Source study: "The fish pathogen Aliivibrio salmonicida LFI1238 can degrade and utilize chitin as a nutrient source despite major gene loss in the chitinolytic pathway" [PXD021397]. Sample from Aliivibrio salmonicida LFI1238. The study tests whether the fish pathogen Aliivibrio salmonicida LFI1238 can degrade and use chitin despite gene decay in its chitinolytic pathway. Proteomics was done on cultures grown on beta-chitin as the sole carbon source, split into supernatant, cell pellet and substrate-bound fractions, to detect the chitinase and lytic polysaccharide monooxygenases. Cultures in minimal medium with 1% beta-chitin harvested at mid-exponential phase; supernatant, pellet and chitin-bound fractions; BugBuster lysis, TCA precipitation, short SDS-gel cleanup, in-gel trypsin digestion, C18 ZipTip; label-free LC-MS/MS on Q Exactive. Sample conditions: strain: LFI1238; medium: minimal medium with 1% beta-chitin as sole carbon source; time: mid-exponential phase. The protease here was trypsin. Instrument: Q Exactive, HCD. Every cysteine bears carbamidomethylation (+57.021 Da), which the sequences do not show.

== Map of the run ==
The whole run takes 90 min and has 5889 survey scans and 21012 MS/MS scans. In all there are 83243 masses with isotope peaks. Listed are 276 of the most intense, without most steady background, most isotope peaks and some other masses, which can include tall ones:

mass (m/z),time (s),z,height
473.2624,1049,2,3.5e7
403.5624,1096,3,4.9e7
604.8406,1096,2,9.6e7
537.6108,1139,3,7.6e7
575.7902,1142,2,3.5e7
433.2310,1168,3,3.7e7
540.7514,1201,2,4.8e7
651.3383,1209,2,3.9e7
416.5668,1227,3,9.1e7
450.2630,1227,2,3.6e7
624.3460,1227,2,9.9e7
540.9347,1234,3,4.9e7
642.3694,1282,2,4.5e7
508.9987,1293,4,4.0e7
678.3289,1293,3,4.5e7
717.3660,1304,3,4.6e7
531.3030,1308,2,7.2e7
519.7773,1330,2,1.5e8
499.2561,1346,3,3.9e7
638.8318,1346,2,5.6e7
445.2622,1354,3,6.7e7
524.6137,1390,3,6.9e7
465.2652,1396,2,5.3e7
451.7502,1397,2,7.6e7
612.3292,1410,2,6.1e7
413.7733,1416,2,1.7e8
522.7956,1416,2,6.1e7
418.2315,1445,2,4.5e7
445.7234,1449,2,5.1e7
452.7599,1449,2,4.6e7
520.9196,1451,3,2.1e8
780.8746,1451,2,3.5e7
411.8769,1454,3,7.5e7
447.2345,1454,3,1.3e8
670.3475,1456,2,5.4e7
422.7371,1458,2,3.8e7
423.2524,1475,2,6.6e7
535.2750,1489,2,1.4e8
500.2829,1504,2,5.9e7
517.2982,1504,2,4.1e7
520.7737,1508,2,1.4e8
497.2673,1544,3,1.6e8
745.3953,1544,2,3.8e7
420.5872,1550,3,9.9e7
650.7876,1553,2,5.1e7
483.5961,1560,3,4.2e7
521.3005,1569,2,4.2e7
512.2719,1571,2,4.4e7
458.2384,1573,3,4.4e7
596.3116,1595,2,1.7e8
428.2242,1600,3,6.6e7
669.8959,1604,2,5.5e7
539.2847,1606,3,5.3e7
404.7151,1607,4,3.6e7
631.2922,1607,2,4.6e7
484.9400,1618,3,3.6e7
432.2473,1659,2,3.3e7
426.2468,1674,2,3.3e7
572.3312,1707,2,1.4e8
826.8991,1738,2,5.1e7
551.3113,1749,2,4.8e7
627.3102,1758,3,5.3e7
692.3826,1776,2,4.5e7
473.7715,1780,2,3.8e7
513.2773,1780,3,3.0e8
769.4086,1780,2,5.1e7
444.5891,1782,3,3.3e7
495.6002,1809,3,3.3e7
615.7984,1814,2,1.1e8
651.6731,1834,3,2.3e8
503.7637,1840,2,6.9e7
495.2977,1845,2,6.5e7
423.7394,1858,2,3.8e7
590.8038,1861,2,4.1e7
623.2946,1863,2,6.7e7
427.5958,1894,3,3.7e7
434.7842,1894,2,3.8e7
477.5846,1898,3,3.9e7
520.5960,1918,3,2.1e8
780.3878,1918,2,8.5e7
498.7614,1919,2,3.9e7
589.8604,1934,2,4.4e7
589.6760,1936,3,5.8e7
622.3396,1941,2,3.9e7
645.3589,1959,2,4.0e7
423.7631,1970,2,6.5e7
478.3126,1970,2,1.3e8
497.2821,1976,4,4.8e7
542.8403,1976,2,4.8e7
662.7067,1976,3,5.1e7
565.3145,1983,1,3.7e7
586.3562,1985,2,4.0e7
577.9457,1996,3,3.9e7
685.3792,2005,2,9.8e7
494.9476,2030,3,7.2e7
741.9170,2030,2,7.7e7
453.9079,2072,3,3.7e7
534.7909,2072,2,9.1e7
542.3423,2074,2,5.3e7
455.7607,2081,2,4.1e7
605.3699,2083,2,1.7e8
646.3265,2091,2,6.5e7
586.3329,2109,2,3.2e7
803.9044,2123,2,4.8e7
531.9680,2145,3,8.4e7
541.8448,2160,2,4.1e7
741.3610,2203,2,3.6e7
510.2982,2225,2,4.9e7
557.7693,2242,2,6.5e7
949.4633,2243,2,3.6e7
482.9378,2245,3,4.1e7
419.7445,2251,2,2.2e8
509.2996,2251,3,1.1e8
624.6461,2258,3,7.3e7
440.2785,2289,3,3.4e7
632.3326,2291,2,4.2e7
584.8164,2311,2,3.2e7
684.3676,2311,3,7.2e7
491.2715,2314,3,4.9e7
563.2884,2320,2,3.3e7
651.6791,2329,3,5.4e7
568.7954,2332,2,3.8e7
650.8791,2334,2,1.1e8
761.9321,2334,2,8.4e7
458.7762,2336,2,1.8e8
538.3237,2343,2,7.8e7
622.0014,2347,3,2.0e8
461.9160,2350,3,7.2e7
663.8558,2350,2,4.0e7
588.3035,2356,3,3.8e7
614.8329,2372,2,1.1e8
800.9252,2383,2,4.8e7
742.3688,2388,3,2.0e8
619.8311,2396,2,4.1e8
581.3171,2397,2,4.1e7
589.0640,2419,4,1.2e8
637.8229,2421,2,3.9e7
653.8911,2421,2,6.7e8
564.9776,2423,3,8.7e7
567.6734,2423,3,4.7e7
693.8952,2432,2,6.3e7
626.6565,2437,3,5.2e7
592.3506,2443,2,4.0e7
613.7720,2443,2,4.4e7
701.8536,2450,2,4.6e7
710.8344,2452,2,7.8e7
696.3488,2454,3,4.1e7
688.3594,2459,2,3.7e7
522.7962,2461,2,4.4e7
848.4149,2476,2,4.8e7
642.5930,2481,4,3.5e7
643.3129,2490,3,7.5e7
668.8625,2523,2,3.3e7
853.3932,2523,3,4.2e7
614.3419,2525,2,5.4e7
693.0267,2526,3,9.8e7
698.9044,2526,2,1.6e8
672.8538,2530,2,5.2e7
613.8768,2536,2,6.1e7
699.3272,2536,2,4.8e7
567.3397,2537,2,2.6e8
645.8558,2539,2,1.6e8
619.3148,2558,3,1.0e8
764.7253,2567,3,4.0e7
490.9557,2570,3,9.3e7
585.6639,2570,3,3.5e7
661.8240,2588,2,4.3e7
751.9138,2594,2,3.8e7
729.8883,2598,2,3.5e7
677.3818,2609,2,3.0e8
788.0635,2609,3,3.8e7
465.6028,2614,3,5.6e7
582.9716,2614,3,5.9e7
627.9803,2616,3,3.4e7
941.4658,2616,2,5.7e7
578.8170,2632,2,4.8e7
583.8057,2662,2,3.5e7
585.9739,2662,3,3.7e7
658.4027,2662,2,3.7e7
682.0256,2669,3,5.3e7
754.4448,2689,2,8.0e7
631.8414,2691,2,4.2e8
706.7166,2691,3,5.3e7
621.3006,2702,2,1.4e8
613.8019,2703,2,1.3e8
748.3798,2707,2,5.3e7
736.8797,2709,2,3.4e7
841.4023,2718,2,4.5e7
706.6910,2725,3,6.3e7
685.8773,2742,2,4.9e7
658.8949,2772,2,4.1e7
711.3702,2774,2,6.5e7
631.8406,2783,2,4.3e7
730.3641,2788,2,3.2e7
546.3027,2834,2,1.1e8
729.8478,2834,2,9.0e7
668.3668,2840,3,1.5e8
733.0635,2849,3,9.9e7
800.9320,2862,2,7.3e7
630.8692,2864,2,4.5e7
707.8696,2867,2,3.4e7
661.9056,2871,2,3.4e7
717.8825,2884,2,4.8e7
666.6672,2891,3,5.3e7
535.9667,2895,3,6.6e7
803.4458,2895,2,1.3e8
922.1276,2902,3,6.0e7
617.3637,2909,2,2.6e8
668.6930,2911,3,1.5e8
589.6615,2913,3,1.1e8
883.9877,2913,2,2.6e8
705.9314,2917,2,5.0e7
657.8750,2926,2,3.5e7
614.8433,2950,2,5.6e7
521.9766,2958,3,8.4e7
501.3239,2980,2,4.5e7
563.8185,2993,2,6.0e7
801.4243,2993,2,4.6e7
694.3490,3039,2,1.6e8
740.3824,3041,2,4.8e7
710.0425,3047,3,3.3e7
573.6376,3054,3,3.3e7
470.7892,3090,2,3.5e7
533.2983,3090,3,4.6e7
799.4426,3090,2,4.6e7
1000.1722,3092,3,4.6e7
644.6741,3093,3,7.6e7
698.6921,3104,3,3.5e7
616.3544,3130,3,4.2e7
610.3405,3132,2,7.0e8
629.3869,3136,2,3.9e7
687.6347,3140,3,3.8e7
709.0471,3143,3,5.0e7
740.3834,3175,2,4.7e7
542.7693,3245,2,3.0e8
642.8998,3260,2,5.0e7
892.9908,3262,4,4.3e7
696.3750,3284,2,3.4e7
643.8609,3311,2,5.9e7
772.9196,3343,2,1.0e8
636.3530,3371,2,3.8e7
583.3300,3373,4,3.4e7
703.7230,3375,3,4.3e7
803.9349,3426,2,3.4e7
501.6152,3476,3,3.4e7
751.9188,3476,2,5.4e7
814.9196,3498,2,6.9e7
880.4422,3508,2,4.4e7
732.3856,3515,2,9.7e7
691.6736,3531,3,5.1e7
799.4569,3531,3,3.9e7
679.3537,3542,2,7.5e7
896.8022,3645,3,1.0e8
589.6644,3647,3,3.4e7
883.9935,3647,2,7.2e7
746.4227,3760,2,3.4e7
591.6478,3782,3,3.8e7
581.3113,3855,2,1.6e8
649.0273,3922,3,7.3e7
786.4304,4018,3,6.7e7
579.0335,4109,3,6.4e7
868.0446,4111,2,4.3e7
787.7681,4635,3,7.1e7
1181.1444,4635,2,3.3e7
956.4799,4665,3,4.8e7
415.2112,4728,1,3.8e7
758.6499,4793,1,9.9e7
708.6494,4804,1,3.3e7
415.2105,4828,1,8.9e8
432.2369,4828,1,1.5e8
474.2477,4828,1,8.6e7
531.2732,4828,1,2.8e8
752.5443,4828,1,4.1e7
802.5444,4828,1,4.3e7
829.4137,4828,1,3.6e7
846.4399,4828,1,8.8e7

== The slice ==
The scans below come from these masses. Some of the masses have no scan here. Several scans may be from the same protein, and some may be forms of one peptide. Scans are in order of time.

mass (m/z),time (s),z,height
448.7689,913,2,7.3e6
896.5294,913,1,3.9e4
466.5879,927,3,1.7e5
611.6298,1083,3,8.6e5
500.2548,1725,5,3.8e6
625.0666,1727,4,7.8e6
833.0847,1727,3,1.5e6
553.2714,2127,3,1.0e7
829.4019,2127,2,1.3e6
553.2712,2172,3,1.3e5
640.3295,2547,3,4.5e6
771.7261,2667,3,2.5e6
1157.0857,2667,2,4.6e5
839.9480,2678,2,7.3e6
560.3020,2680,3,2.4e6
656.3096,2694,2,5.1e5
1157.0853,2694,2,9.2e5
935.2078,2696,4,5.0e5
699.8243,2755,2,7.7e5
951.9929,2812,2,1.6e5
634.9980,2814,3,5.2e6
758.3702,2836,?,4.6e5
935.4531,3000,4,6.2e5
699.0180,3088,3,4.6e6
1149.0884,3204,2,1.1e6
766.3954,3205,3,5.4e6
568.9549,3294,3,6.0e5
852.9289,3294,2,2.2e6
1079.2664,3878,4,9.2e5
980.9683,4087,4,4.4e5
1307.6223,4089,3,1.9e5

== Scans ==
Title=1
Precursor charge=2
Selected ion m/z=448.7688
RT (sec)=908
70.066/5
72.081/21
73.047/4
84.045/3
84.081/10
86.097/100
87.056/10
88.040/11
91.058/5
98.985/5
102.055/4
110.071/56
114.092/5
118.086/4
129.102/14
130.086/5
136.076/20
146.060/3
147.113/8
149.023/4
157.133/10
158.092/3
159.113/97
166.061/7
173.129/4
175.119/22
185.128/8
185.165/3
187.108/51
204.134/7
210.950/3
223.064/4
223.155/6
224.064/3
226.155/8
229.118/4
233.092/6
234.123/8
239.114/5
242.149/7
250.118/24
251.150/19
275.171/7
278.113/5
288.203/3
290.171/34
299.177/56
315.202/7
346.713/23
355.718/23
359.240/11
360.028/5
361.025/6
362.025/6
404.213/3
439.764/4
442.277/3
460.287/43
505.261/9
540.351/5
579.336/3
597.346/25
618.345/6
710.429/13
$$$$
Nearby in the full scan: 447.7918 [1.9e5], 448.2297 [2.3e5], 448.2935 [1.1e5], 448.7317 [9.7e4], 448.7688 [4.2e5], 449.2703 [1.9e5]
Assigned peaks:
72.081: imm. V
86.097: imm. L/I
110.071: imm. H
157.133: int AL-CO
158.092: y1-NH3+
159.113: a2+
175.119: y1+
185.128: int AL
187.108: b2+
223.155: int LH-CO
239.114: int HT
251.150: int LH
288.203: y2+
290.171: y5-H2O++
299.177: y5++
346.713: y6-H2O++
355.718: y6++
359.240: y3+
439.764: precursor-H2O++
442.277: y4-H2O+
460.287: y4+
579.336: y5-H2O+
597.346: y5+
710.429: y6+
Rank 1: SVLHTALR [99%]
From: Glucose-6-phosphate isomerase (pgi, B6ELK8)
Another precursor seems to contribute: NYITEAGK, charge 2, m/z 448.23; its peaks: y1+ 147.113, y2+ 204.134, y3+ 275.171, b2+ 278.113, y4+ 404.213, y5+ 505.261, y6+ 618.345

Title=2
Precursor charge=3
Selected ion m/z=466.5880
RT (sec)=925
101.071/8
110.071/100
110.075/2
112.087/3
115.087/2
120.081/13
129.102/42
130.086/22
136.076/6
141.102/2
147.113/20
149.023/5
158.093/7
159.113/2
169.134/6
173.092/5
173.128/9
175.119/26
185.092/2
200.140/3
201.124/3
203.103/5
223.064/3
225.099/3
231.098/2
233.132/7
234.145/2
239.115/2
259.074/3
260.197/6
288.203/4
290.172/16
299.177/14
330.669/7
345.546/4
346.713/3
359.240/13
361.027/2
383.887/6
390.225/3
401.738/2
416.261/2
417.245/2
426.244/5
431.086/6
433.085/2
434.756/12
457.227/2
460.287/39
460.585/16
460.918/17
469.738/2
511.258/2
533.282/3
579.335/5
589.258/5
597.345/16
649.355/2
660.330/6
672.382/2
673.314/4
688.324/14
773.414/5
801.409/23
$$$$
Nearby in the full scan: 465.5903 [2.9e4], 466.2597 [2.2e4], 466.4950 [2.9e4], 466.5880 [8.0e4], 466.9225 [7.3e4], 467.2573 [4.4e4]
Compared with scan 1, the neutral mass is about 501.22 Da heavier. Recurring here: scan 1's y1+, y2+, y3+, y4+, y5+ and y5++. Moved by the same mass: that scan's b2+ to 688.324 (b6+ here).
Assigned peaks:
110.071: imm. H
112.087: imm. R-NH3
158.093: y1-NH3+
173.092: int TA
175.119: y1+
203.103: a2+
231.098: b2+
239.115: int HT
288.203: y2+
290.172: y5-H2O++
299.177: y5++
346.713: y6-H2O++
359.240: y3+
460.287: y4+
460.585: precursor-H2O+++
460.918: precursor-H2O+++ isotope
469.738: b8++
511.258: b9-H2O++
579.335: y5-H2O+
589.258: b5+
597.345: y5+
660.330: a6+
688.324: b6+
773.414: a7+
801.409: b7+
Rank 1: TEDRSVLHTALR [99%]
From: Glucose-6-phosphate isomerase (pgi, B6ELK8)

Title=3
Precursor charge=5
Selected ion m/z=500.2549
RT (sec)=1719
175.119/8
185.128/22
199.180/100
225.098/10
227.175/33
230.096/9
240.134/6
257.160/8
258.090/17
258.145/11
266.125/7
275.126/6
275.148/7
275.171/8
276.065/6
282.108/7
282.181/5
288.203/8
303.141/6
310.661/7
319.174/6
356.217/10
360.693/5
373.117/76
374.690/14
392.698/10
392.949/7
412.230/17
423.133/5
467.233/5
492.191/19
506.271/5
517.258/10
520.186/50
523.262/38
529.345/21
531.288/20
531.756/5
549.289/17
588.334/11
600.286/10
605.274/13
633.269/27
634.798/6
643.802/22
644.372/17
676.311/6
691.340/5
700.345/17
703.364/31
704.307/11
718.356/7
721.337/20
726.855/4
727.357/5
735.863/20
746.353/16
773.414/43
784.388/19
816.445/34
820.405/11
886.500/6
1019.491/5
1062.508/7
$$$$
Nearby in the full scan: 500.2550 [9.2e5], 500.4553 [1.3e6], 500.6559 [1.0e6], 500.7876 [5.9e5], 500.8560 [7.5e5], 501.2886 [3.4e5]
Assigned peaks:
185.128: int IA
199.180: a2+
225.098: int SH
227.175: b2+
230.096: int PC-CO
240.134: int APA
257.160: y2-H2O+
258.090: int PC
258.145: y2-NH3+
266.125: int HQ
275.126: int HH
275.148: y4++
275.171: y2+
276.065: int CD
282.181: int IAP
373.117: int PCD
412.230: y3+
423.133: int CDF
467.233: y12+++
506.271: int PAISH
520.186: int PCDF
523.262: y14+++
531.756: y9++
549.289: y4+
600.286: y10++
633.269: int PCDFI
634.798: y11-H2O++
643.802: y11++
691.340: y12-H2O++
700.345: y12++
704.307: y6-NH3+
718.356: a6+
721.337: y6+
726.855: y13-H2O++
727.357: y13-H2O++ isotope
735.863: y13++
746.353: b6+
784.388: y14++
820.405: y7+
1062.508: y9+
Rank 1: LIPCDFIAPAISHNQVGDHHQK [99%]
From: Glucose-6-phosphate isomerase (pgi, B6ELK8)

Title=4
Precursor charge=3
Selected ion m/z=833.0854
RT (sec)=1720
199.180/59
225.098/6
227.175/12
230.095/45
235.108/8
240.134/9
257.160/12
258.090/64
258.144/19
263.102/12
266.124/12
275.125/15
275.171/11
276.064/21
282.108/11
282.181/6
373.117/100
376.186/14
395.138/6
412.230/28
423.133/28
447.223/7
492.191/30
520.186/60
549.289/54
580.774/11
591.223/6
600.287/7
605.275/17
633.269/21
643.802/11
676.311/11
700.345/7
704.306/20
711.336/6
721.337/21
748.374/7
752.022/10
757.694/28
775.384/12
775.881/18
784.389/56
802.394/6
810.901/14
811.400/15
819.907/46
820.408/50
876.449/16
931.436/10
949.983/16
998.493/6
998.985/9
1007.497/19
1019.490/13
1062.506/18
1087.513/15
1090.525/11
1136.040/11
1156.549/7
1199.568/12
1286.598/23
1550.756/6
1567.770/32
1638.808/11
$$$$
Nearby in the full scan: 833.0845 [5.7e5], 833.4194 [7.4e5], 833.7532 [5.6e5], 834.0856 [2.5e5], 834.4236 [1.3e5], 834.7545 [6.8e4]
Same neutral mass as scan 3, in a different charge state and at about the same time. Shared peaks include scan 3's y4+, y6+, y7+, y9+, y10++, y11++, y12++ and y14++.
Assigned peaks:
199.180: a2+
225.098: int SH
227.175: b2+
230.095: int PC-CO
235.108: int DF-CO
240.134: int APA
257.160: y2-H2O+
258.090: int PC
258.144: y2-NH3+
263.102: int DF
266.124: int HQ
275.125: int HH
275.171: y2+
276.064: int CD
282.181: int IAP
373.117: int PCD
376.186: int DFI
412.230: y3+
423.133: int CDF
447.223: int DFIA
520.186: int PCDF
549.289: y4+
600.287: y10++
633.269: int PCDFI
643.802: y11++
700.345: y12++
704.306: y6-NH3+
721.337: y6+
757.694: y20+++
775.881: y14-NH3++
784.389: y14++
802.394: y7-H2O+
810.901: y15-H2O++
811.400: y15-NH3++
819.907: y15++
820.408: y7+
876.449: y16++
931.436: y8-NH3+
949.983: y17++
998.493: y18-H2O++
998.985: y18-NH3++
1007.497: y18++
1062.506: y9+
1087.513: y19++
1136.040: y20++
1199.568: y10+
1286.598: y11+
1550.756: y14-NH3+
1567.770: y14+
1638.808: y15+
Rank 1: LIPCDFIAPAISHNQVGDHHQK [99%]
From: Glucose-6-phosphate isomerase (pgi, B6ELK8)

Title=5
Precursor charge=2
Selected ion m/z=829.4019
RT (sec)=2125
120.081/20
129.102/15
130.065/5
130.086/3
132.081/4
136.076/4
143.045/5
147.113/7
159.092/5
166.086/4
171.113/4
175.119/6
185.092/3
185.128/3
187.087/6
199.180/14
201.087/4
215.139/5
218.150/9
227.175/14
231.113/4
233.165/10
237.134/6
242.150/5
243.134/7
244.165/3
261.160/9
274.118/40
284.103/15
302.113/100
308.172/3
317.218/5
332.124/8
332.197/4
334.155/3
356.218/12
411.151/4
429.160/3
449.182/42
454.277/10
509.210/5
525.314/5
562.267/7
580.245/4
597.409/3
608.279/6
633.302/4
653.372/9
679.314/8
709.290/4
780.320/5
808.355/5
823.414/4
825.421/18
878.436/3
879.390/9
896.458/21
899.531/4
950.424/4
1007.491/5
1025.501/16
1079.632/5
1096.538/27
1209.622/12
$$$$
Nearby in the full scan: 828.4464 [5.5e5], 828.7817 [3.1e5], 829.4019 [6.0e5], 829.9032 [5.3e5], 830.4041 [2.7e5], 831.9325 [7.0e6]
Assigned peaks:
120.081: imm. F
129.102: y1-H2O+
130.086: y1-NH3+
147.113: y1+
159.092: imm. W
171.113: int VA
185.128: int LA
201.087: int AE
218.150: y2+
233.165: int FL-CO
237.134: int HV
261.160: int FL
274.118: a2+
284.103: b2-H2O+
302.113: b2+
308.172: int AHV
317.218: y3+
332.197: int FLA
334.155: int WF
449.182: b3+
454.277: y4+
525.314: y5+
562.267: b4+
633.302: b5+
653.372: y6+
825.421: y8+
896.458: y9+
1007.491: y10-H2O+
1025.501: y10+
1096.538: y11+
1209.622: y12+
Rank 1: DWFLAEAGDQAHVAK [99%]
From: Glucose-6-phosphate isomerase (pgi, B6ELK8)

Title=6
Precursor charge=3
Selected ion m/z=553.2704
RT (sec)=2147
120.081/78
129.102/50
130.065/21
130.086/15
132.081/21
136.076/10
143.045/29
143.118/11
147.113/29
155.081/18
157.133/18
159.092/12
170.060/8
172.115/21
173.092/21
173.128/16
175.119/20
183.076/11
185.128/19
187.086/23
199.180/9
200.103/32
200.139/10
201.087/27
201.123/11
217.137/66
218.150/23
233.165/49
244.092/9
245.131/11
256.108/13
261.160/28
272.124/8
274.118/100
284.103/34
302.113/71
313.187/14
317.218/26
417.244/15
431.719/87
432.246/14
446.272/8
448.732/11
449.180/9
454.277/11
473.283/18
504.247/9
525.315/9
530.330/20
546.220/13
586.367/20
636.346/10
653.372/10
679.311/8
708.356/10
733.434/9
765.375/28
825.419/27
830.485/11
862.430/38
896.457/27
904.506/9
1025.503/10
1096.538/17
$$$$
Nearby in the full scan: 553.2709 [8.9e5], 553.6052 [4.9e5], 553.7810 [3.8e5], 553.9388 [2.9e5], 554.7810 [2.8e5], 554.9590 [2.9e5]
The same neutral mass as scan 5, in a different charge state and at about the same time. The peaks in common include that scan's y3+, y4+, y5+, y6+, y8+, y9+, y10+ and y11+.
Assigned peaks:
120.081: imm. F
129.102: y1-H2O+
130.086: y1-NH3+
147.113: y1+
159.092: imm. W
200.139: y2-H2O+
201.123: y2-NH3+
218.150: y2+
244.092: int AGD
272.124: int AEA
274.118: a2+
284.103: b2-H2O+
302.113: b2+
317.218: y3+
448.732: y9++
449.180: b3+
454.277: y4+
504.247: y10-H2O++
525.315: y5+
636.346: y6-NH3+
653.372: y6+
825.419: y8+
896.457: y9+
1025.503: y10+
1096.538: y11+
Rank 1: DWFLAEAGDQAHVAK [99%]
From: Glucose-6-phosphate isomerase (pgi, B6ELK8)

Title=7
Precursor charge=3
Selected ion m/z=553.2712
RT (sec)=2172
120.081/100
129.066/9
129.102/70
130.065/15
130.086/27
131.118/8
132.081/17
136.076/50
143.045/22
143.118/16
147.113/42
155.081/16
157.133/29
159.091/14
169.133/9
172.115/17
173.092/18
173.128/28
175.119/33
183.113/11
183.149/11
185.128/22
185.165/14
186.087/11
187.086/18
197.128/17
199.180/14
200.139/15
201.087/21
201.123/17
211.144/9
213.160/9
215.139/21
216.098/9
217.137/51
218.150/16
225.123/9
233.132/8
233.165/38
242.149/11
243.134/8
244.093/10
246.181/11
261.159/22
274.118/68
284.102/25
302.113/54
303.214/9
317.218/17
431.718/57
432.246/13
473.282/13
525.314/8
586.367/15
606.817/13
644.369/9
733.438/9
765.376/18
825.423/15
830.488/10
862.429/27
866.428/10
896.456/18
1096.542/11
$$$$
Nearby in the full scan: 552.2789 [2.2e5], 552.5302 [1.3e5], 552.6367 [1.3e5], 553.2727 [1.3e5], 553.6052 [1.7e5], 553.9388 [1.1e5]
The same precursor as scan 6 and at about the same time. The peaks in common include scan 6's b2+, y1+, y2+, y3+, y5+, y8+, y9+ and y11+.
Assigned peaks:
120.081: imm. F
129.102: y1-H2O+
130.086: y1-NH3+
147.113: y1+
159.091: imm. W
200.139: y2-H2O+
201.123: y2-NH3+
218.150: y2+
244.093: int AGD
274.118: a2+
284.102: b2-H2O+
302.113: b2+
317.218: y3+
525.314: y5+
825.423: y8+
896.456: y9+
1096.542: y11+
Rank 1: DWFLAEAGDQAHVAK [99%]
From: Glucose-6-phosphate isomerase (pgi, B6ELK8)

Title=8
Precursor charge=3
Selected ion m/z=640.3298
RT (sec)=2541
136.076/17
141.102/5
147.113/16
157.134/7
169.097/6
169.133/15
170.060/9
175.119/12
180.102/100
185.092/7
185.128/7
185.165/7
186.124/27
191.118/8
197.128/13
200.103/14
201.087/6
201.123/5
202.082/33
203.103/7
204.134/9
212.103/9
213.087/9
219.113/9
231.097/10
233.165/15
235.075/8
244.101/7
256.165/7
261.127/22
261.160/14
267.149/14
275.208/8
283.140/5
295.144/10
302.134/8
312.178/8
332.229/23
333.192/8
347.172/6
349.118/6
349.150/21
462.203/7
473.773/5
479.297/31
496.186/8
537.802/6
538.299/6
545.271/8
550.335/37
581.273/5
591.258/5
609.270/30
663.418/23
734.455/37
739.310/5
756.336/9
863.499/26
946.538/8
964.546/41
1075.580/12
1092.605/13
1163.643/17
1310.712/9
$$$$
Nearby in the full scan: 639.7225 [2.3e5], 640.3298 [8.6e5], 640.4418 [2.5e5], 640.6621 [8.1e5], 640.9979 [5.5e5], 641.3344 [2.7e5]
Assigned peaks:
147.113: y1+
157.134: int AL-CO
185.128: int AL
186.124: int GK
191.118: int FA-CO
197.128: b2-CH4SO+
200.103: int AQ
201.087: int EA
202.082: int SN
203.103: int TE-CO
213.087: int TE-H2O
219.113: int FA
231.097: int TE
235.075: int M[+15.9949]S
256.165: int ALA
261.127: b2+
267.149: int FF-CO
275.208: y2+
295.144: int FF
302.134: int TEA
332.229: y3+
333.192: int FGK
347.172: int FAQ
349.118: int M[+15.9949]SN
349.150: int SNF
462.203: b4+
473.773: y9-H2O++
479.297: y4+
496.186: int M[+15.9949]SNF
537.802: y10-H2O++
538.299: y10-H2O++ isotope
545.271: b5-CH4SO+
550.335: y5+
581.273: a5+
591.258: b5-H2O+
609.270: b5+
663.418: y6+
734.455: y7+
739.310: b6-NH3+
756.336: b6+
863.499: y8+
946.538: y9-H2O+
964.546: y9+
1075.580: y10-NH3+
1092.605: y10+
1163.643: y11+
1310.712: y12+
Rank 1: LM[+15.9949]SNFFAQTEALAFGKK [99%]
From: Glucose-6-phosphate isomerase (pgi, B6ELK8)

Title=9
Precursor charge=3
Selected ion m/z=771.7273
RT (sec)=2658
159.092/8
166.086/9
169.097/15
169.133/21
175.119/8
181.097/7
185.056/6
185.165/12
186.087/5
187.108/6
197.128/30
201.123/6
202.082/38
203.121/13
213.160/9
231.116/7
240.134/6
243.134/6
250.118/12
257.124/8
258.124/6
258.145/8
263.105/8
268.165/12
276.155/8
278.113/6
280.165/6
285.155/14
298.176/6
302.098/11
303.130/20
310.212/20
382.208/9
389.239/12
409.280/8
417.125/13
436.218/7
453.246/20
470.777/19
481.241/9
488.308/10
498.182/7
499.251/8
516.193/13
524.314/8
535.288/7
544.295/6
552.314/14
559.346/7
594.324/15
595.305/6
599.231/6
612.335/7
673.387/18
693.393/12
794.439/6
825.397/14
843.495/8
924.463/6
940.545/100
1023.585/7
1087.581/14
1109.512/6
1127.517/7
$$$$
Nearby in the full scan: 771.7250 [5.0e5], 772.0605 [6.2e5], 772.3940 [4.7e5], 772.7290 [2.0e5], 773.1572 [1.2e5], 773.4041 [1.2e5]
Assigned peaks:
169.097: int PA
169.133: int PV-CO
185.056: b2-NH3+
185.165: int VI-CO
186.087: int NA
197.128: int PV
202.082: b2+
213.160: int VI
243.134: int LE
258.145: y2-H2O+
268.165: int PAV
276.155: y2+
280.165: int TPV-H2O
285.155: int AVN
298.176: int TPV
302.098: int DGE
303.130: b3+
310.212: int PVI
382.208: int PAVN
389.239: y3+
409.280: int PVIV
417.125: int DGED
453.246: int PAVNA
470.777: y9++
481.241: b5-H2O+
488.308: y4+
499.251: b5+
535.288: y10-H2O++
544.295: y10++
552.314: int PAVNAV
559.346: y5+
594.324: b6-H2O+
595.305: b6-NH3+
612.335: b6+
673.387: y6+
693.393: b7-H2O+
843.495: y8+
940.545: y9+
1023.585: y10-CH4SO+
1087.581: y10+
1109.512: b11-H2O+
1127.517: b11+
Rank 1: SNTPVIVDGEDVM[+15.9949]PAVNAVLEK [99%]
From: Glucose-6-phosphate isomerase (pgi, B6ELK8)

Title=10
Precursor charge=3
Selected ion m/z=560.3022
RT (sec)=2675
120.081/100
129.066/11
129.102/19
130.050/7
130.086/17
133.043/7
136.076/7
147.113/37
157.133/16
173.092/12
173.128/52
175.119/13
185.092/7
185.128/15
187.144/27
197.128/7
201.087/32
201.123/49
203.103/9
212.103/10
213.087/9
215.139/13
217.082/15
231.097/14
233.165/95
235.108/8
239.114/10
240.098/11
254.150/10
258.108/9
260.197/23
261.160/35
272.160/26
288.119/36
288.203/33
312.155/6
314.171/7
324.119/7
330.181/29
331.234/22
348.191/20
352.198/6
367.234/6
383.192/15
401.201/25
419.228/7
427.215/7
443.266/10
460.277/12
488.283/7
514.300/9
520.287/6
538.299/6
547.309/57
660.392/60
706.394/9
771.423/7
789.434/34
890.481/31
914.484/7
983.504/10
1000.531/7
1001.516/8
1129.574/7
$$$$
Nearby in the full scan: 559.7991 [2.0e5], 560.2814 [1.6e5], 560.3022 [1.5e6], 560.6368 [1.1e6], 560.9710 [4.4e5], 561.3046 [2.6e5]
Assigned peaks:
120.081: imm. F
129.102: y1-H2O+
130.086: y1-NH3+
147.113: y1+
157.133: int LA-CO
173.092: int AE-CO
173.128: int SL-CO
185.128: int LA
201.087: int AE
201.123: int SL
203.103: int TE-CO
213.087: int TE-H2O
217.082: int SE
231.097: int TE
233.165: a2+
235.108: int FS
240.098: int EQ-H2O
254.150: int SLA-H2O
258.108: int EQ
260.197: y2+
261.160: b2+
272.160: int SLA
288.119: int SEA
314.171: int LAE
330.181: b3-H2O+
331.234: y3+
348.191: b3+
401.201: int SLAE
419.228: int FSLA
443.266: b4-H2O+
460.277: y4+
514.300: b5-H2O+
547.309: y5+
660.392: y6+
771.423: y7-H2O+
789.434: y7+
890.481: y8+
1000.531: y9-H2O+
1001.516: y9-NH3+
1129.574: y10-H2O+
Rank 1: LFSLAEQTELSEAIK [99%]
From: Glucose-6-phosphate isomerase (pgi, B6ELK8)

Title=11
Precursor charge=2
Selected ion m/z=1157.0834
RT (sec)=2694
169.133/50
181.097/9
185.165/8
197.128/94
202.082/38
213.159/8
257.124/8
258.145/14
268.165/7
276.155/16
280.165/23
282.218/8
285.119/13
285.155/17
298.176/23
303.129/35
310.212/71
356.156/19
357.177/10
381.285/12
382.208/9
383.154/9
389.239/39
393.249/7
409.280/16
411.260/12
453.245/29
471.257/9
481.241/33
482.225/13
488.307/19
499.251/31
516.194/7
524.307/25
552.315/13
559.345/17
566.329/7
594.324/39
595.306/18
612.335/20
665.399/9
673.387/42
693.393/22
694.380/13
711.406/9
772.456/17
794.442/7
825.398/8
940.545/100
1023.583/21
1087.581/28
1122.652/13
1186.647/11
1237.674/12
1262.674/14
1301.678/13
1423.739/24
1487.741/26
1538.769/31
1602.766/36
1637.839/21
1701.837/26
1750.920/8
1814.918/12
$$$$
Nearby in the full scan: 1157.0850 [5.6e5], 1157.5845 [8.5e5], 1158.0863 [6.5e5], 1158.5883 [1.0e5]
Same neutral mass as scan 9, in a different charge state. Recurring here: scan 9's b6+, y2+, y3+, y4+, y5+, y6+, y9+ and y10+.
Assigned peaks:
169.133: int PV-CO
185.165: int VI-CO
197.128: int PV
202.082: b2+
213.159: int VI
258.145: y2-H2O+
268.165: int PAV
276.155: y2+
280.165: int TPV-H2O
285.119: b3-H2O+
285.155: int AVN
298.176: int TPV
303.129: b3+
310.212: int PVI
382.208: int PAVN
383.154: b4-NH3+
389.239: y3+
409.280: int PVIV
411.260: int TPVI
453.245: int PAVNA
471.257: a5+
481.241: b5-H2O+
482.225: b5-NH3+
488.307: y4+
499.251: b5+
524.307: int PVIVD
552.315: int PAVNAV
559.345: y5+
594.324: b6-H2O+
595.306: b6-NH3+
612.335: b6+
673.387: y6+
693.393: b7-H2O+
694.380: b7-NH3+
711.406: b7+
772.456: y7+
940.545: y9+
1023.583: y10-CH4SO+
1087.581: y10+
1122.652: y11-CH4SO+
1186.647: y11+
1237.674: y12-CH4SO+
1301.678: y12+
1423.739: y14-CH4SO+
1487.741: y14+
1538.769: y15-CH4SO+
1602.766: y15+
1637.839: y16-CH4SO+
1701.837: y16+
1750.920: y17-CH4SO+
1814.918: y17+
Rank 1: SNTPVIVDGEDVM[+15.9949]PAVNAVLEK [99%]
From: Glucose-6-phosphate isomerase (pgi, B6ELK8)

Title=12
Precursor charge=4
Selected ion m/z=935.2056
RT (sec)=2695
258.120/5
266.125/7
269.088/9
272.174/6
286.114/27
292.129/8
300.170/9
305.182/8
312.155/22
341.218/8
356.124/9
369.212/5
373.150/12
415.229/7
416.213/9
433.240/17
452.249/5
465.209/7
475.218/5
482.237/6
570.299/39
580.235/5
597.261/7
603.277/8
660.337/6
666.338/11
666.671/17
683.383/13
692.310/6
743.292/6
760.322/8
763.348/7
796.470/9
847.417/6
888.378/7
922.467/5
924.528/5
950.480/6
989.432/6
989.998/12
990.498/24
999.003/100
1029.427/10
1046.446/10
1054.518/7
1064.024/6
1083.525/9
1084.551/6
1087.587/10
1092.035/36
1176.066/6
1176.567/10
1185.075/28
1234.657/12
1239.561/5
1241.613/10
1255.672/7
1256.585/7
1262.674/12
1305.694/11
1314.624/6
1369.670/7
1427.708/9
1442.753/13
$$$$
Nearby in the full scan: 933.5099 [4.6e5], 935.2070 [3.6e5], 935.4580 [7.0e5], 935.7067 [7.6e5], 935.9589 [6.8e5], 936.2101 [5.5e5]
Assigned peaks:
258.120: a3+
266.125: int QH
269.088: b3-NH3+
272.174: int IW-CO
286.114: b3+
292.129: int YQ
300.170: int IW
305.182: y3+
312.155: int PVD
369.212: int TGPI
373.150: int WGE
415.229: y4-H2O+
416.213: y4-NH3+
433.240: y4+
465.209: b5-NH3+
475.218: int PVDY
482.237: b5+
570.299: y5+
580.235: b6-NH3+
597.261: b6+
603.277: int PVDYQ
666.338: y18+++
666.671: y18+++ isotope
683.383: y6+
743.292: b7-NH3+
760.322: b7+
796.470: y7+
888.378: b8+
924.528: y8+
950.480: y17++
989.432: b9+
989.998: y18-H2O++
990.498: y18-NH3++
999.003: y18++
1029.427: b10-NH3+
1046.446: b10+
1054.518: y19-H2O++
1083.525: y20-NH3++
1087.587: y9+
1092.035: y20++
1176.066: y21-H2O++
1176.567: y21-NH3++
1185.075: y21++
1234.657: y10+
1239.561: b12-NH3+
1241.613: y22++
1256.585: b12+
1305.694: y11+
1369.670: b13+
1442.753: y12+
Rank 1: NGNPVDYQTGPIIWGEPGTNGQHAFYQLIHQGTK [99%]
From: Glucose-6-phosphate isomerase (pgi, B6ELK8)

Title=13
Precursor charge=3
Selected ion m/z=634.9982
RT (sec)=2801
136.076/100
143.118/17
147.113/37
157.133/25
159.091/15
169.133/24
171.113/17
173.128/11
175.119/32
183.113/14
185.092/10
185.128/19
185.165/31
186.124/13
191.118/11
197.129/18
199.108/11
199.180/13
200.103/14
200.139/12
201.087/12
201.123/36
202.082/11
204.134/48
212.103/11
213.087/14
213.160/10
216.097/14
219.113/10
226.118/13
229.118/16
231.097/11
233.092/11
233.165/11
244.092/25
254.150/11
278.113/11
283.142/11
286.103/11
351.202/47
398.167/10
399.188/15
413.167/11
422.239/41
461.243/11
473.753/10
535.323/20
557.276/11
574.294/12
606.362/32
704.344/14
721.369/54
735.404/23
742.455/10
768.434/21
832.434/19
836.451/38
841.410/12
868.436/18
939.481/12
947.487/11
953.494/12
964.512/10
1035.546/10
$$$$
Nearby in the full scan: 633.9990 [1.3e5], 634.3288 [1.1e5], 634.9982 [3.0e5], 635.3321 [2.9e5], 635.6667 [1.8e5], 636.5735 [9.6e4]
Assigned peaks:
147.113: y1+
186.124: y2-H2O+
204.134: y2+
351.202: y3+
422.239: y4+
473.753: y9-H2O++
535.323: y5+
557.276: b5-NH3+
606.362: y6+
704.344: b6-NH3+
721.369: b6+
735.404: y7+
836.451: y8+
868.436: b7+
939.481: b8+
947.487: y9-NH3+
964.512: y9+
1035.546: y10+
Rank 1: KLMSNFFAQTEALAFGK [99%]
From: Glucose-6-phosphate isomerase (pgi, B6ELK8)

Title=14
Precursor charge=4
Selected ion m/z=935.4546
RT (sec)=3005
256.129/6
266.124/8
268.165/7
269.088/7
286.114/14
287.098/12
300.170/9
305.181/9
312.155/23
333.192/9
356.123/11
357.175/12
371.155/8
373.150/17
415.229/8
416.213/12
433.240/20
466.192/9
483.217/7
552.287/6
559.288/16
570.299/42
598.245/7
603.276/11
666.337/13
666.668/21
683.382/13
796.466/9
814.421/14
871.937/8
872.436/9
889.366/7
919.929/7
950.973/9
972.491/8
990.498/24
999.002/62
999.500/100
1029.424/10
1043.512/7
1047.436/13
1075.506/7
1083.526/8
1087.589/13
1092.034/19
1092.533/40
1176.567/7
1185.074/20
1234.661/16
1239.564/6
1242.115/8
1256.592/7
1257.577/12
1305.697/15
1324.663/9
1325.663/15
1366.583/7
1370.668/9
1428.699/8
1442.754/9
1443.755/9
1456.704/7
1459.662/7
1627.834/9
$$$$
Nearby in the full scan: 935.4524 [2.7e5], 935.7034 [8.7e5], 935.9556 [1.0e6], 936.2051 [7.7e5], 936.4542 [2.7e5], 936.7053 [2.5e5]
Relative to scan 12, the neutral mass is about 1.00 Da heavier. Recurring here: that scan's y9+, y10+, y11+, y12+, y18++, y18+++, y20++ and y21++. Shifted by that mass: that scan's b6+ to 598.245, b8+ to 889.366, b10+ to 1047.436, b12+ to 1257.577, b13+ to 1370.668.
Assigned peaks:
256.129: int TGP
266.124: int QH
268.165: int GPI
269.088: b3-H2O+
287.098: b3+
300.170: int IW
305.181: y3+
312.155: int PVD
333.192: y6-H2O++
373.150: int WGE
415.229: y4-H2O+
416.213: y4-NH3+
433.240: y4+
466.192: b5-NH3+
483.217: b5+
552.287: y5-H2O+
570.299: y5+
598.245: b6+
603.276: int PVDYQ
666.337: y18+++
666.668: y18+++ isotope
683.382: y6+
796.466: y7+
814.421: y14++
889.366: b8+
990.498: y18-NH3++
999.002: y18++
999.500: y18++ isotope
1029.424: b10-H2O+
1047.436: b10+
1083.526: y20-NH3++
1087.589: y9+
1092.034: y20++
1092.533: y20++ isotope
1176.567: y21-NH3++
1185.074: y21++
1234.661: y10+
1239.564: b12-H2O+
1257.577: b12+
1305.697: y11+
1370.668: b13+
1442.754: y12+
1443.755: y12+ isotope
1627.834: y14+
Rank 1: N[+0.9840]GNPVDYQTGPIIWGEPGTNGQHAFYQLIHQGTK [75%]; or NGN[+0.9840]PVDYQTGPIIWGEPGTNGQHAFYQLIHQGTK [15%]
From: Glucose-6-phosphate isomerase (pgi, B6ELK8)

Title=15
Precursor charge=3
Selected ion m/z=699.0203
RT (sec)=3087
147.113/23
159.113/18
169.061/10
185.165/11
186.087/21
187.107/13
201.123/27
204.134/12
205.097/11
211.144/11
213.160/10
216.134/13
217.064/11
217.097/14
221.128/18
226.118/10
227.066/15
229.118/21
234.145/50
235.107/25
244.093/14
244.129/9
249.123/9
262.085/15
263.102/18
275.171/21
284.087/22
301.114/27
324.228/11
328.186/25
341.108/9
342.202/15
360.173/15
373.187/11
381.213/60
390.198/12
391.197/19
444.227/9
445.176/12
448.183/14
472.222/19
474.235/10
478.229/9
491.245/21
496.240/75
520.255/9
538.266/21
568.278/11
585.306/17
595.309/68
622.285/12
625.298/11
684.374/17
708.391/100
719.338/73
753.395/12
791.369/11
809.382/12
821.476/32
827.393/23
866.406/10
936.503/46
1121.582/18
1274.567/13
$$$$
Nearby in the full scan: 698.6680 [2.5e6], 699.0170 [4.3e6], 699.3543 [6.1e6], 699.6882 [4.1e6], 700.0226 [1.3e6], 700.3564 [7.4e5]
Assigned peaks:
147.113: y1+
185.165: int LV-CO
186.087: int GQ
201.123: int DI-CO
205.097: int FG
213.160: int LV
216.134: y2-H2O+
221.128: int TF-CO
229.118: int DI
234.145: y2+
235.107: a2+
244.093: int QD
244.129: int DK
249.123: int TF
263.102: b2+
301.114: int GQD
328.186: int LVD
342.202: int DIL
373.187: b3-H2O+
381.213: y3+
391.197: b3+
448.183: int FGQD
478.229: y4-H2O+
496.240: y4+
520.255: b4-H2O+
538.266: b4+
595.309: y5+
625.298: b5+
708.391: y6+
809.382: b7-H2O+
821.476: y7+
827.393: b7+
936.503: y8+
1121.582: y10+
1274.567: b11+
Rank 1: FDKFSTTFGQDILVDFSK [99%]
From: Glucose-6-phosphate isomerase (pgi, B6ELK8)
Another precursor seems to contribute: M[+15.9949]NPLLVSVEDNFPMTDAGK, charge 3, m/z 698.67; its peaks: y2+ 204.134, b2+ 262.085, y3+ 275.171, y4+ 390.198, b4+ 472.222, y5+ 491.245, b5+ 585.306, y6+ 622.285, b6+ 684.374, y7+ 719.338, y8+ 866.406

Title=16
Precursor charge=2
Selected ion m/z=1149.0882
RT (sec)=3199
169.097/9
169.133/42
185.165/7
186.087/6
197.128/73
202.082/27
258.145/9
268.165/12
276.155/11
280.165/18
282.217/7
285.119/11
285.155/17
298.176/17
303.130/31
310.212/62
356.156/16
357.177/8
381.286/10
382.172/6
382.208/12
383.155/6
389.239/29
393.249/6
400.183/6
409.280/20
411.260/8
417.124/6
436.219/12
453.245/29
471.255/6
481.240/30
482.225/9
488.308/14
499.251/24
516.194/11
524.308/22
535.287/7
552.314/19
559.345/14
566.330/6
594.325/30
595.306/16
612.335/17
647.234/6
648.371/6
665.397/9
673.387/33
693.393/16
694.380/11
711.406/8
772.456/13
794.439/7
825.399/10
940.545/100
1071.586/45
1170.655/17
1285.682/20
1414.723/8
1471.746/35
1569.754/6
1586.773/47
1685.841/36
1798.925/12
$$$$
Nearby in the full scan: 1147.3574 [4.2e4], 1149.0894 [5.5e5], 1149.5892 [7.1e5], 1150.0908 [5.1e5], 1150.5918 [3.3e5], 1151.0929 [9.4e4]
Relative to scan 11, this peptide measures about 15.99 Da lighter. Shared peaks include scan 11's b7+, y2+, y3+, y4+, y5+, y6+, y7+ and y9+. Moved by the same mass: that scan's y10+ to 1071.586, y11+ to 1170.655, y12+ to 1285.682, y14+ to 1471.746, y15+ to 1586.773.
Assigned peaks:
169.097: int PA
169.133: int PV-CO
186.087: int NA
197.128: int PV
202.082: b2+
258.145: y2-H2O+
268.165: int PAV
276.155: y2+
280.165: int TPV-H2O
285.119: b3-H2O+
285.155: int AVN
298.176: int TPV
303.130: b3+
310.212: int PVI
382.172: b4-H2O+
382.208: int PAVN
383.155: b4-NH3+
389.239: y3+
400.183: b4+
409.280: int PVIV
411.260: int TPVI
417.124: int DGED
453.245: int PAVNA
471.255: a5+
481.240: b5-H2O+
482.225: b5-NH3+
488.308: y4+
499.251: b5+
524.308: int PVIVD
552.314: int PAVNAV
559.345: y5+
594.325: b6-H2O+
595.306: b6-NH3+
612.335: b6+
673.387: y6+
693.393: b7-H2O+
694.380: b7-NH3+
711.406: b7+
772.456: y7+
940.545: y9+
1071.586: y10+
1170.655: y11+
1285.682: y12+
1414.723: y13+
1471.746: y14+
1569.754: y15-NH3+
1586.773: y15+
1685.841: y16+
1798.925: y17+
Rank 1: SNTPVIVDGEDVMPAVNAVLEK [99%]
From: Glucose-6-phosphate isomerase (pgi, B6ELK8)

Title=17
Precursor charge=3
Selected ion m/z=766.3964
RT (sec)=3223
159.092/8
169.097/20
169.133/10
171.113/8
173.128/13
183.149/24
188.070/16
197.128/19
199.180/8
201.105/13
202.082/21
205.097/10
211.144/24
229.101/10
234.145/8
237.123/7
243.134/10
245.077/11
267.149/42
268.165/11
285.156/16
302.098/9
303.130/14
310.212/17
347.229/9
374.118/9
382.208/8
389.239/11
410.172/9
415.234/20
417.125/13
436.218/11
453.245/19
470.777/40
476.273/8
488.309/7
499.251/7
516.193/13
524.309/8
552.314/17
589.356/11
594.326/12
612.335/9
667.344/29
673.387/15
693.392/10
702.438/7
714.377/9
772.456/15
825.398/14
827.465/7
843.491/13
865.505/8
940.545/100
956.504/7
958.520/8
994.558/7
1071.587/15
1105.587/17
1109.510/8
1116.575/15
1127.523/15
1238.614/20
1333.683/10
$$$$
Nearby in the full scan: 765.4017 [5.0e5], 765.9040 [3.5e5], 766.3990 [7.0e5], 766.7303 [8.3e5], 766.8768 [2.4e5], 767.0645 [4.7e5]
The same neutral mass as scan 16, in a different charge state and at about the same time. The peaks in common include that scan's b5+, b6+, y3+, y4+, y6+, y7+, y9+ and y10+.
Assigned peaks:
202.082: b2+
268.165: int PAV
285.156: int AVN
302.098: int DGE
303.130: b3+
310.212: int PVI
382.208: int PAVN
389.239: y3+
417.125: int DGED
453.245: int PAVNA
470.777: y9++
488.309: y4+
499.251: b5+
524.309: int PVIVD
552.314: int PAVNAV
594.326: b6-H2O+
612.335: b6+
673.387: y6+
693.392: b7-H2O+
772.456: y7+
843.491: y8+
940.545: y9+
1071.587: y10+
1109.510: b11-H2O+
1127.523: b11+
Rank 1: SNTPVIVDGEDVMPAVNAVLEK [99%]
From: Glucose-6-phosphate isomerase (pgi, B6ELK8)

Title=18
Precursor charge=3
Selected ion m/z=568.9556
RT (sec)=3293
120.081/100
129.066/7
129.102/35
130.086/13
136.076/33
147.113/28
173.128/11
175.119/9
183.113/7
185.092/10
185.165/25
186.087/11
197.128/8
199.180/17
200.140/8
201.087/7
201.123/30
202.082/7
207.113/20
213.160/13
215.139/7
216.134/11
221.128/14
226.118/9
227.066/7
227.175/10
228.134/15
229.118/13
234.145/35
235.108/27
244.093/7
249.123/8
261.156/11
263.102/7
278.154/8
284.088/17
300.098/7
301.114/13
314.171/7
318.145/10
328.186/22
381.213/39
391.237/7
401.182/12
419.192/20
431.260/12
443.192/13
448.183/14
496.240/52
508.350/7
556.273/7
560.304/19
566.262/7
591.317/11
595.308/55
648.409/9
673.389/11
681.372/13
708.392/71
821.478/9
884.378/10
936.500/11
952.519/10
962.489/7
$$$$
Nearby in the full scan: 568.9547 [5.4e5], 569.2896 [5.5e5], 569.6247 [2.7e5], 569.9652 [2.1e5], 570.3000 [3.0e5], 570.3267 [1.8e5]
Against scan 15, this peptide measures about 390.19 Da lighter. Recurring here: scan 15's y1+, y2+, y3+, y4+, y5+, y6+, y7+ and y8+. Shifted by that mass: scan 15's b5+ to 235.108 (b2+ here), b11+ to 884.378 (b8+ here).
Assigned peaks:
120.081: imm. F
129.102: y1-H2O+
130.086: y1-NH3+
147.113: y1+
185.165: int LV-CO
186.087: int GQ
199.180: int IL-CO
201.123: int DI-CO
207.113: a2+
213.160: int LV
216.134: y2-H2O+
221.128: int TF-CO
227.175: int IL
229.118: int DI
234.145: y2+
235.108: b2+
244.093: int QD
249.123: int TF
263.102: int DF
301.114: int GQD
318.145: b3-H2O+
328.186: int LVD
381.213: y3+
419.192: b4-H2O+
448.183: int FGQD
496.240: y4+
566.262: b5-H2O+
595.308: y5+
708.392: y6+
821.478: y7+
884.378: b8+
936.500: y8+
Rank 1: FSTTFGQDILVDFSK [99%]
From: Glucose-6-phosphate isomerase (pgi, B6ELK8)

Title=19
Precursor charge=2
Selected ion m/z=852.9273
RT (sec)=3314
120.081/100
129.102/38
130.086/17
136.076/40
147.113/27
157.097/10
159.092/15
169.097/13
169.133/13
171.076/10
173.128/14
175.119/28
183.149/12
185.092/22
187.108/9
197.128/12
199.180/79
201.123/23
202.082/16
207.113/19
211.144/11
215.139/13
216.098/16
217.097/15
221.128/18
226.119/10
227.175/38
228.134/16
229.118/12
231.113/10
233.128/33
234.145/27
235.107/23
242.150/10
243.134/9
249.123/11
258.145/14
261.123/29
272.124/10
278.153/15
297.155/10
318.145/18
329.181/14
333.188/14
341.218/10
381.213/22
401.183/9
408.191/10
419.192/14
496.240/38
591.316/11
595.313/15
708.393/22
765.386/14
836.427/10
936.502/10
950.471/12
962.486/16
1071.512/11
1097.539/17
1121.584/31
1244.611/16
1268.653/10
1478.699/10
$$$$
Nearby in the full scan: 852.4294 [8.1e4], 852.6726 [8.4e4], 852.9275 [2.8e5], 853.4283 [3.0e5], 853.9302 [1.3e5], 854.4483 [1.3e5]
Same neutral mass as scan 18, at another charge and at about the same time. The peaks in common include that scan's b2+, y1+, y2+, y3+, y4+, y5+, y6+ and y8+.
Assigned peaks:
120.081: imm. F
129.102: y1-H2O+
130.086: y1-NH3+
147.113: y1+
207.113: a2+
217.097: b2-H2O+
234.145: y2+
235.107: b2+
318.145: b3-H2O+
381.213: y3+
419.192: b4-H2O+
496.240: y4+
595.313: y5+
708.393: y6+
936.502: y8+
1121.584: y10+
1268.653: y11+
Rank 1: FSTTFGQDILVDFSK [99%]
From: Glucose-6-phosphate isomerase (pgi, B6ELK8)

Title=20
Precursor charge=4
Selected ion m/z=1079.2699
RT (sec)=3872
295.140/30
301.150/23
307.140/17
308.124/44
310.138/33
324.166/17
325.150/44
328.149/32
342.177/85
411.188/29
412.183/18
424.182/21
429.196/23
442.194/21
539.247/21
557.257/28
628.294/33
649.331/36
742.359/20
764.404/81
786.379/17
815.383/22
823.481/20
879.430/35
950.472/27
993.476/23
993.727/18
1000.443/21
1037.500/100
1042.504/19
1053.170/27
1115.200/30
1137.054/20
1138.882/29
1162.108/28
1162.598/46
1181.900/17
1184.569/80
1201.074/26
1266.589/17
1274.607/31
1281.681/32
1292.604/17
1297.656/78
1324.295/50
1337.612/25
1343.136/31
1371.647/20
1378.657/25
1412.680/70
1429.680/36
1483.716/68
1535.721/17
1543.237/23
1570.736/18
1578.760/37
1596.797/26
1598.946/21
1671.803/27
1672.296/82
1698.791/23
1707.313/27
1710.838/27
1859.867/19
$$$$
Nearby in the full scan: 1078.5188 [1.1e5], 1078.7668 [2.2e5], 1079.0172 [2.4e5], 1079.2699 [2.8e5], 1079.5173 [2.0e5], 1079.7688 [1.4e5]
Assigned peaks:
301.150: int TQA
310.138: int PTE-H2O
324.166: b3-H2O+
325.150: b3-NH3+
328.149: int PTE
342.177: b3+
429.196: int PTET
442.194: int NPTE
557.257: int PTETQ
628.294: int PTETQA
649.331: y11++
742.359: y13++
764.404: y6+
879.430: y7+
950.472: y8+
1037.500: y9+
1184.569: y10+
1201.074: y21++
1274.607: y22++
1297.656: y11+
1343.136: y23++
1378.657: y24++
1412.680: y12+
1483.716: y13+
1543.237: y27++
1578.760: y28++
1596.797: y14+
1671.803: y29++
1672.296: b30-H2O++
1698.791: y30-NH3++
1707.313: y30++
1710.838: y15+
Rank 1: NINPTETQAWADLTAHFETAQNFNLADLFSADAQRFDK selected as M+3 [98%]
From: Glucose-6-phosphate isomerase (pgi, B6ELK8)

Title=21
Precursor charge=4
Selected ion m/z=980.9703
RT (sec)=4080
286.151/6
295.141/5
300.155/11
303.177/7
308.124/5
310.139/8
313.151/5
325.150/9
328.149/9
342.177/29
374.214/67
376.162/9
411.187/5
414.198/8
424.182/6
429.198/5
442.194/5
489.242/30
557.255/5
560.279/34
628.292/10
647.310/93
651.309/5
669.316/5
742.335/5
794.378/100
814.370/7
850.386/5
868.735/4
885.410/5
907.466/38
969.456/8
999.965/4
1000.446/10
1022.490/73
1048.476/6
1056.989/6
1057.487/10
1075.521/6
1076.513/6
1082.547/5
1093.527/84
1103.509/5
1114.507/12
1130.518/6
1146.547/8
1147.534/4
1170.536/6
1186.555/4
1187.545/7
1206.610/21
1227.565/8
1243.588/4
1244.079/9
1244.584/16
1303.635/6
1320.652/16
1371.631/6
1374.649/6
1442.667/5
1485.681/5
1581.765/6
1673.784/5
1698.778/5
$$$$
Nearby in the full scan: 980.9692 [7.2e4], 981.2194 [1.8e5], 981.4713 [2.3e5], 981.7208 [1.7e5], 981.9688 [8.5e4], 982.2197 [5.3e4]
Assigned peaks:
286.151: y2-NH3+
295.141: int NPT-H2O
300.155: int ADL
303.177: y2+
310.139: int PTE-H2O
313.151: int NPT
325.150: b3-NH3+
328.149: int PTE
342.177: b3+
374.214: y3+
376.162: int NFN
414.198: int NLAD
429.198: int PTET
442.194: int NPTE
489.242: y4+
557.255: int PTETQ
560.279: y5+
628.292: int PTETQA
647.310: y6+
651.309: b6-H2O+
669.316: b6+
794.378: y7+
907.466: y8+
969.456: b9+
1022.490: y9+
1075.521: y10-H2O+
1093.527: y10+
1206.610: y11+
1227.565: b22++
1303.635: y12-NH3+
1320.652: y12+
1374.649: y25-H2O++
1581.765: y14+
Rank 1: NINPTETQAWADLTAHFETAQNFNLADLFSADAQR [90%]
From: Glucose-6-phosphate isomerase (pgi, B6ELK8)

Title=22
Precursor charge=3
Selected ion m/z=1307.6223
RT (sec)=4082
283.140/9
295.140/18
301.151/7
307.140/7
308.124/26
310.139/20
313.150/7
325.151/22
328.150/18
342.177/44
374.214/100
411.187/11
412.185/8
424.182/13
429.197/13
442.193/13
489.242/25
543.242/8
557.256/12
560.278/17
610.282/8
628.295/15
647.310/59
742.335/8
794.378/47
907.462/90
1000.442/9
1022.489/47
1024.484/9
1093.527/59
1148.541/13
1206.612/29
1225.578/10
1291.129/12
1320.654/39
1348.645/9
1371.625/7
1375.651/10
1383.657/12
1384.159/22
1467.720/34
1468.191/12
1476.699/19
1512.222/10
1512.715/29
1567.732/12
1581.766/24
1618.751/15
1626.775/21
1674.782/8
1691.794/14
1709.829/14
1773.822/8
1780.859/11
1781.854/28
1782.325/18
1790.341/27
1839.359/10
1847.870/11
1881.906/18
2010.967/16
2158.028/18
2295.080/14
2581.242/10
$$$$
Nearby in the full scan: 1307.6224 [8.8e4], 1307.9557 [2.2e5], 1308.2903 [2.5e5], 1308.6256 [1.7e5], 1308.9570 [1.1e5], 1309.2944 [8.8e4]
Same neutral mass as scan 21, at another charge and at about the same time. Recurring here: scan 21's y6+, y7+, y8+, y9+, y10+, y11+, y12+ and y14+.
Assigned peaks:
283.140: int TQA-H2O
295.140: int NPT-H2O
301.151: int TQA
310.139: int PTE-H2O
313.150: int NPT
325.151: b3-NH3+
328.150: int PTE
342.177: b3+
374.214: y3+
429.197: int PTET
442.193: int NPTE
489.242: y4+
557.256: int PTETQ
560.278: y5+
628.295: int PTETQA
647.310: y6+
794.378: y7+
907.462: y8+
1022.489: y9+
1093.527: y10+
1206.612: y11+
1225.578: y22-NH3++
1320.654: y12+
1383.657: y25++
1384.159: y25++ isotope
1467.720: y13+
1468.191: y26-NH3++
1476.699: y26++
1512.222: y27++
1512.715: y27++ isotope
1567.732: y28-NH3++
1581.766: y14+
1626.775: b15+
1709.829: y15+
1780.859: y16+
1790.341: y32++
1881.906: y17+
2010.967: y18+
2158.028: y19+
2295.080: y20+
Rank 1: NINPTETQAWADLTAHFETAQNFNLADLFSADAQR [99%]
From: Glucose-6-phosphate isomerase (pgi, B6ELK8)

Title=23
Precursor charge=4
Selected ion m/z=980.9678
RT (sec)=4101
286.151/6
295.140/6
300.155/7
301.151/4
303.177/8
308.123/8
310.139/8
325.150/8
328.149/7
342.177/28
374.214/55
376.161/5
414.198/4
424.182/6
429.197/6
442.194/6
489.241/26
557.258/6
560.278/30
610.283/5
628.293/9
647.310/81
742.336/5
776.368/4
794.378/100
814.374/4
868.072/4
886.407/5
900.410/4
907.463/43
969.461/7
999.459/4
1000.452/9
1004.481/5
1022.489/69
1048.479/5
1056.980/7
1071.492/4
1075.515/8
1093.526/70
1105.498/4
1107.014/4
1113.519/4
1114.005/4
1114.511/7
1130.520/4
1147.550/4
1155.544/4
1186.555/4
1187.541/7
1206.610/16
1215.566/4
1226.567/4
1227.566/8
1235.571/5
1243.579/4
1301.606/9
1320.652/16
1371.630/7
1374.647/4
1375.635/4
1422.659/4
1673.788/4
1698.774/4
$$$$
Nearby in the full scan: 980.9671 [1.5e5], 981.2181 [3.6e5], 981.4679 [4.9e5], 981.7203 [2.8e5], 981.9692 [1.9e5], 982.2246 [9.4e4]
The same neutral mass as scan 22, in a different charge state and at about the same time. Recurring here: that scan's y5+, y6+, y7+, y8+, y9+, y10+, y11+ and y12+.
Assigned peaks:
286.151: y2-NH3+
300.155: int ADL
301.151: int TQA
303.177: y2+
310.139: int PTE-H2O
325.150: b3-NH3+
328.149: int PTE
342.177: b3+
374.214: y3+
376.161: int NFN
414.198: int NLAD
429.197: int PTET
442.194: int NPTE
489.241: y4+
557.258: int PTETQ
560.278: y5+
628.293: int PTETQA
647.310: y6+
776.368: y7-H2O+
794.378: y7+
907.463: y8+
969.461: b9+
1004.481: y9-H2O+
1022.489: y9+
1075.515: y10-H2O+
1093.526: y10+
1155.544: b10+
1206.610: y11+
1227.566: b22++
1320.652: y12+
1374.647: y25-H2O++
Rank 1: NINPTETQAWADLTAHFETAQNFNLADLFSADAQR [90%]
From: Glucose-6-phosphate isomerase (pgi, B6ELK8)

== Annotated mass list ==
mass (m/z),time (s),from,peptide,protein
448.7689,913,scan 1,SVLHTALR,pgi
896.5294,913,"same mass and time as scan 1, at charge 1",SVLHTALR,pgi
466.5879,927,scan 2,TEDRSVLHTALR,pgi
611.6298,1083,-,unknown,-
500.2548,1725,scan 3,LIPCDFIAPAISHNQVGDHHQK,pgi
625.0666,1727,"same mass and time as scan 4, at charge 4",LIPCDFIAPAISHNQVGDHHQK,pgi
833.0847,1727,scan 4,LIPCDFIAPAISHNQVGDHHQK,pgi
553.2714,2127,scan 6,DWFLAEAGDQAHVAK,pgi
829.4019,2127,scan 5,DWFLAEAGDQAHVAK,pgi
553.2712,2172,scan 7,DWFLAEAGDQAHVAK,pgi
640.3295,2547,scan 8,LM[+15.9949]SNFFAQTEALAFGKK,pgi
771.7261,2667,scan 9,SNTPVIVDGEDVM[+15.9949]PAVNAVLEK,pgi
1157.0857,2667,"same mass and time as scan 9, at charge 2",SNTPVIVDGEDVM[+15.9949]PAVNAVLEK,pgi
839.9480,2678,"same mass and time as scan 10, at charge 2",LFSLAEQTELSEAIK,pgi
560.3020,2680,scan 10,LFSLAEQTELSEAIK,pgi
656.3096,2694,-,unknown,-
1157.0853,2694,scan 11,SNTPVIVDGEDVM[+15.9949]PAVNAVLEK,pgi
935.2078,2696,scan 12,NGNPVDYQTGPIIWGEPGTNGQHAFYQLIHQGTK,pgi
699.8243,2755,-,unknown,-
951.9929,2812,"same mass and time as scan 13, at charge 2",KLMSNFFAQTEALAFGK,pgi
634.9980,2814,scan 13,KLMSNFFAQTEALAFGK,pgi
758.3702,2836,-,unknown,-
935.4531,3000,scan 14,N[+0.9840]GNPVDYQTGPIIWGEPGTNGQHAFYQLIHQGTK (site uncertain),pgi
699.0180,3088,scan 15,FDKFSTTFGQDILVDFSK,pgi
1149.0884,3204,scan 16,SNTPVIVDGEDVMPAVNAVLEK,pgi
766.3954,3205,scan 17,SNTPVIVDGEDVMPAVNAVLEK,pgi
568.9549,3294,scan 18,FSTTFGQDILVDFSK,pgi
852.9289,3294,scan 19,FSTTFGQDILVDFSK,pgi
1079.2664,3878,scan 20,NINPTETQAWADLTAHFETAQNFNLADLFSADAQRFDK selected as M+3,pgi
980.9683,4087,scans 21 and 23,NINPTETQAWADLTAHFETAQNFNLADLFSADAQR,pgi
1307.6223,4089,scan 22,NINPTETQAWADLTAHFETAQNFNLADLFSADAQR,pgi

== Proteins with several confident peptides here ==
- Scans 1, 2, 3, 4, 5, 6, 7, 8, 9, 10, 11, 12, 13, 14, 15, 16, 17, 18, 19, 20, 21, 22 and 23: 13 peptides of Glucose-6-phosphate isomerase (pgi, B6ELK8). These scans cover residues 4-56, 67-81, 92-103, 106-127, 225-239 and 365-437 of its 550 residues.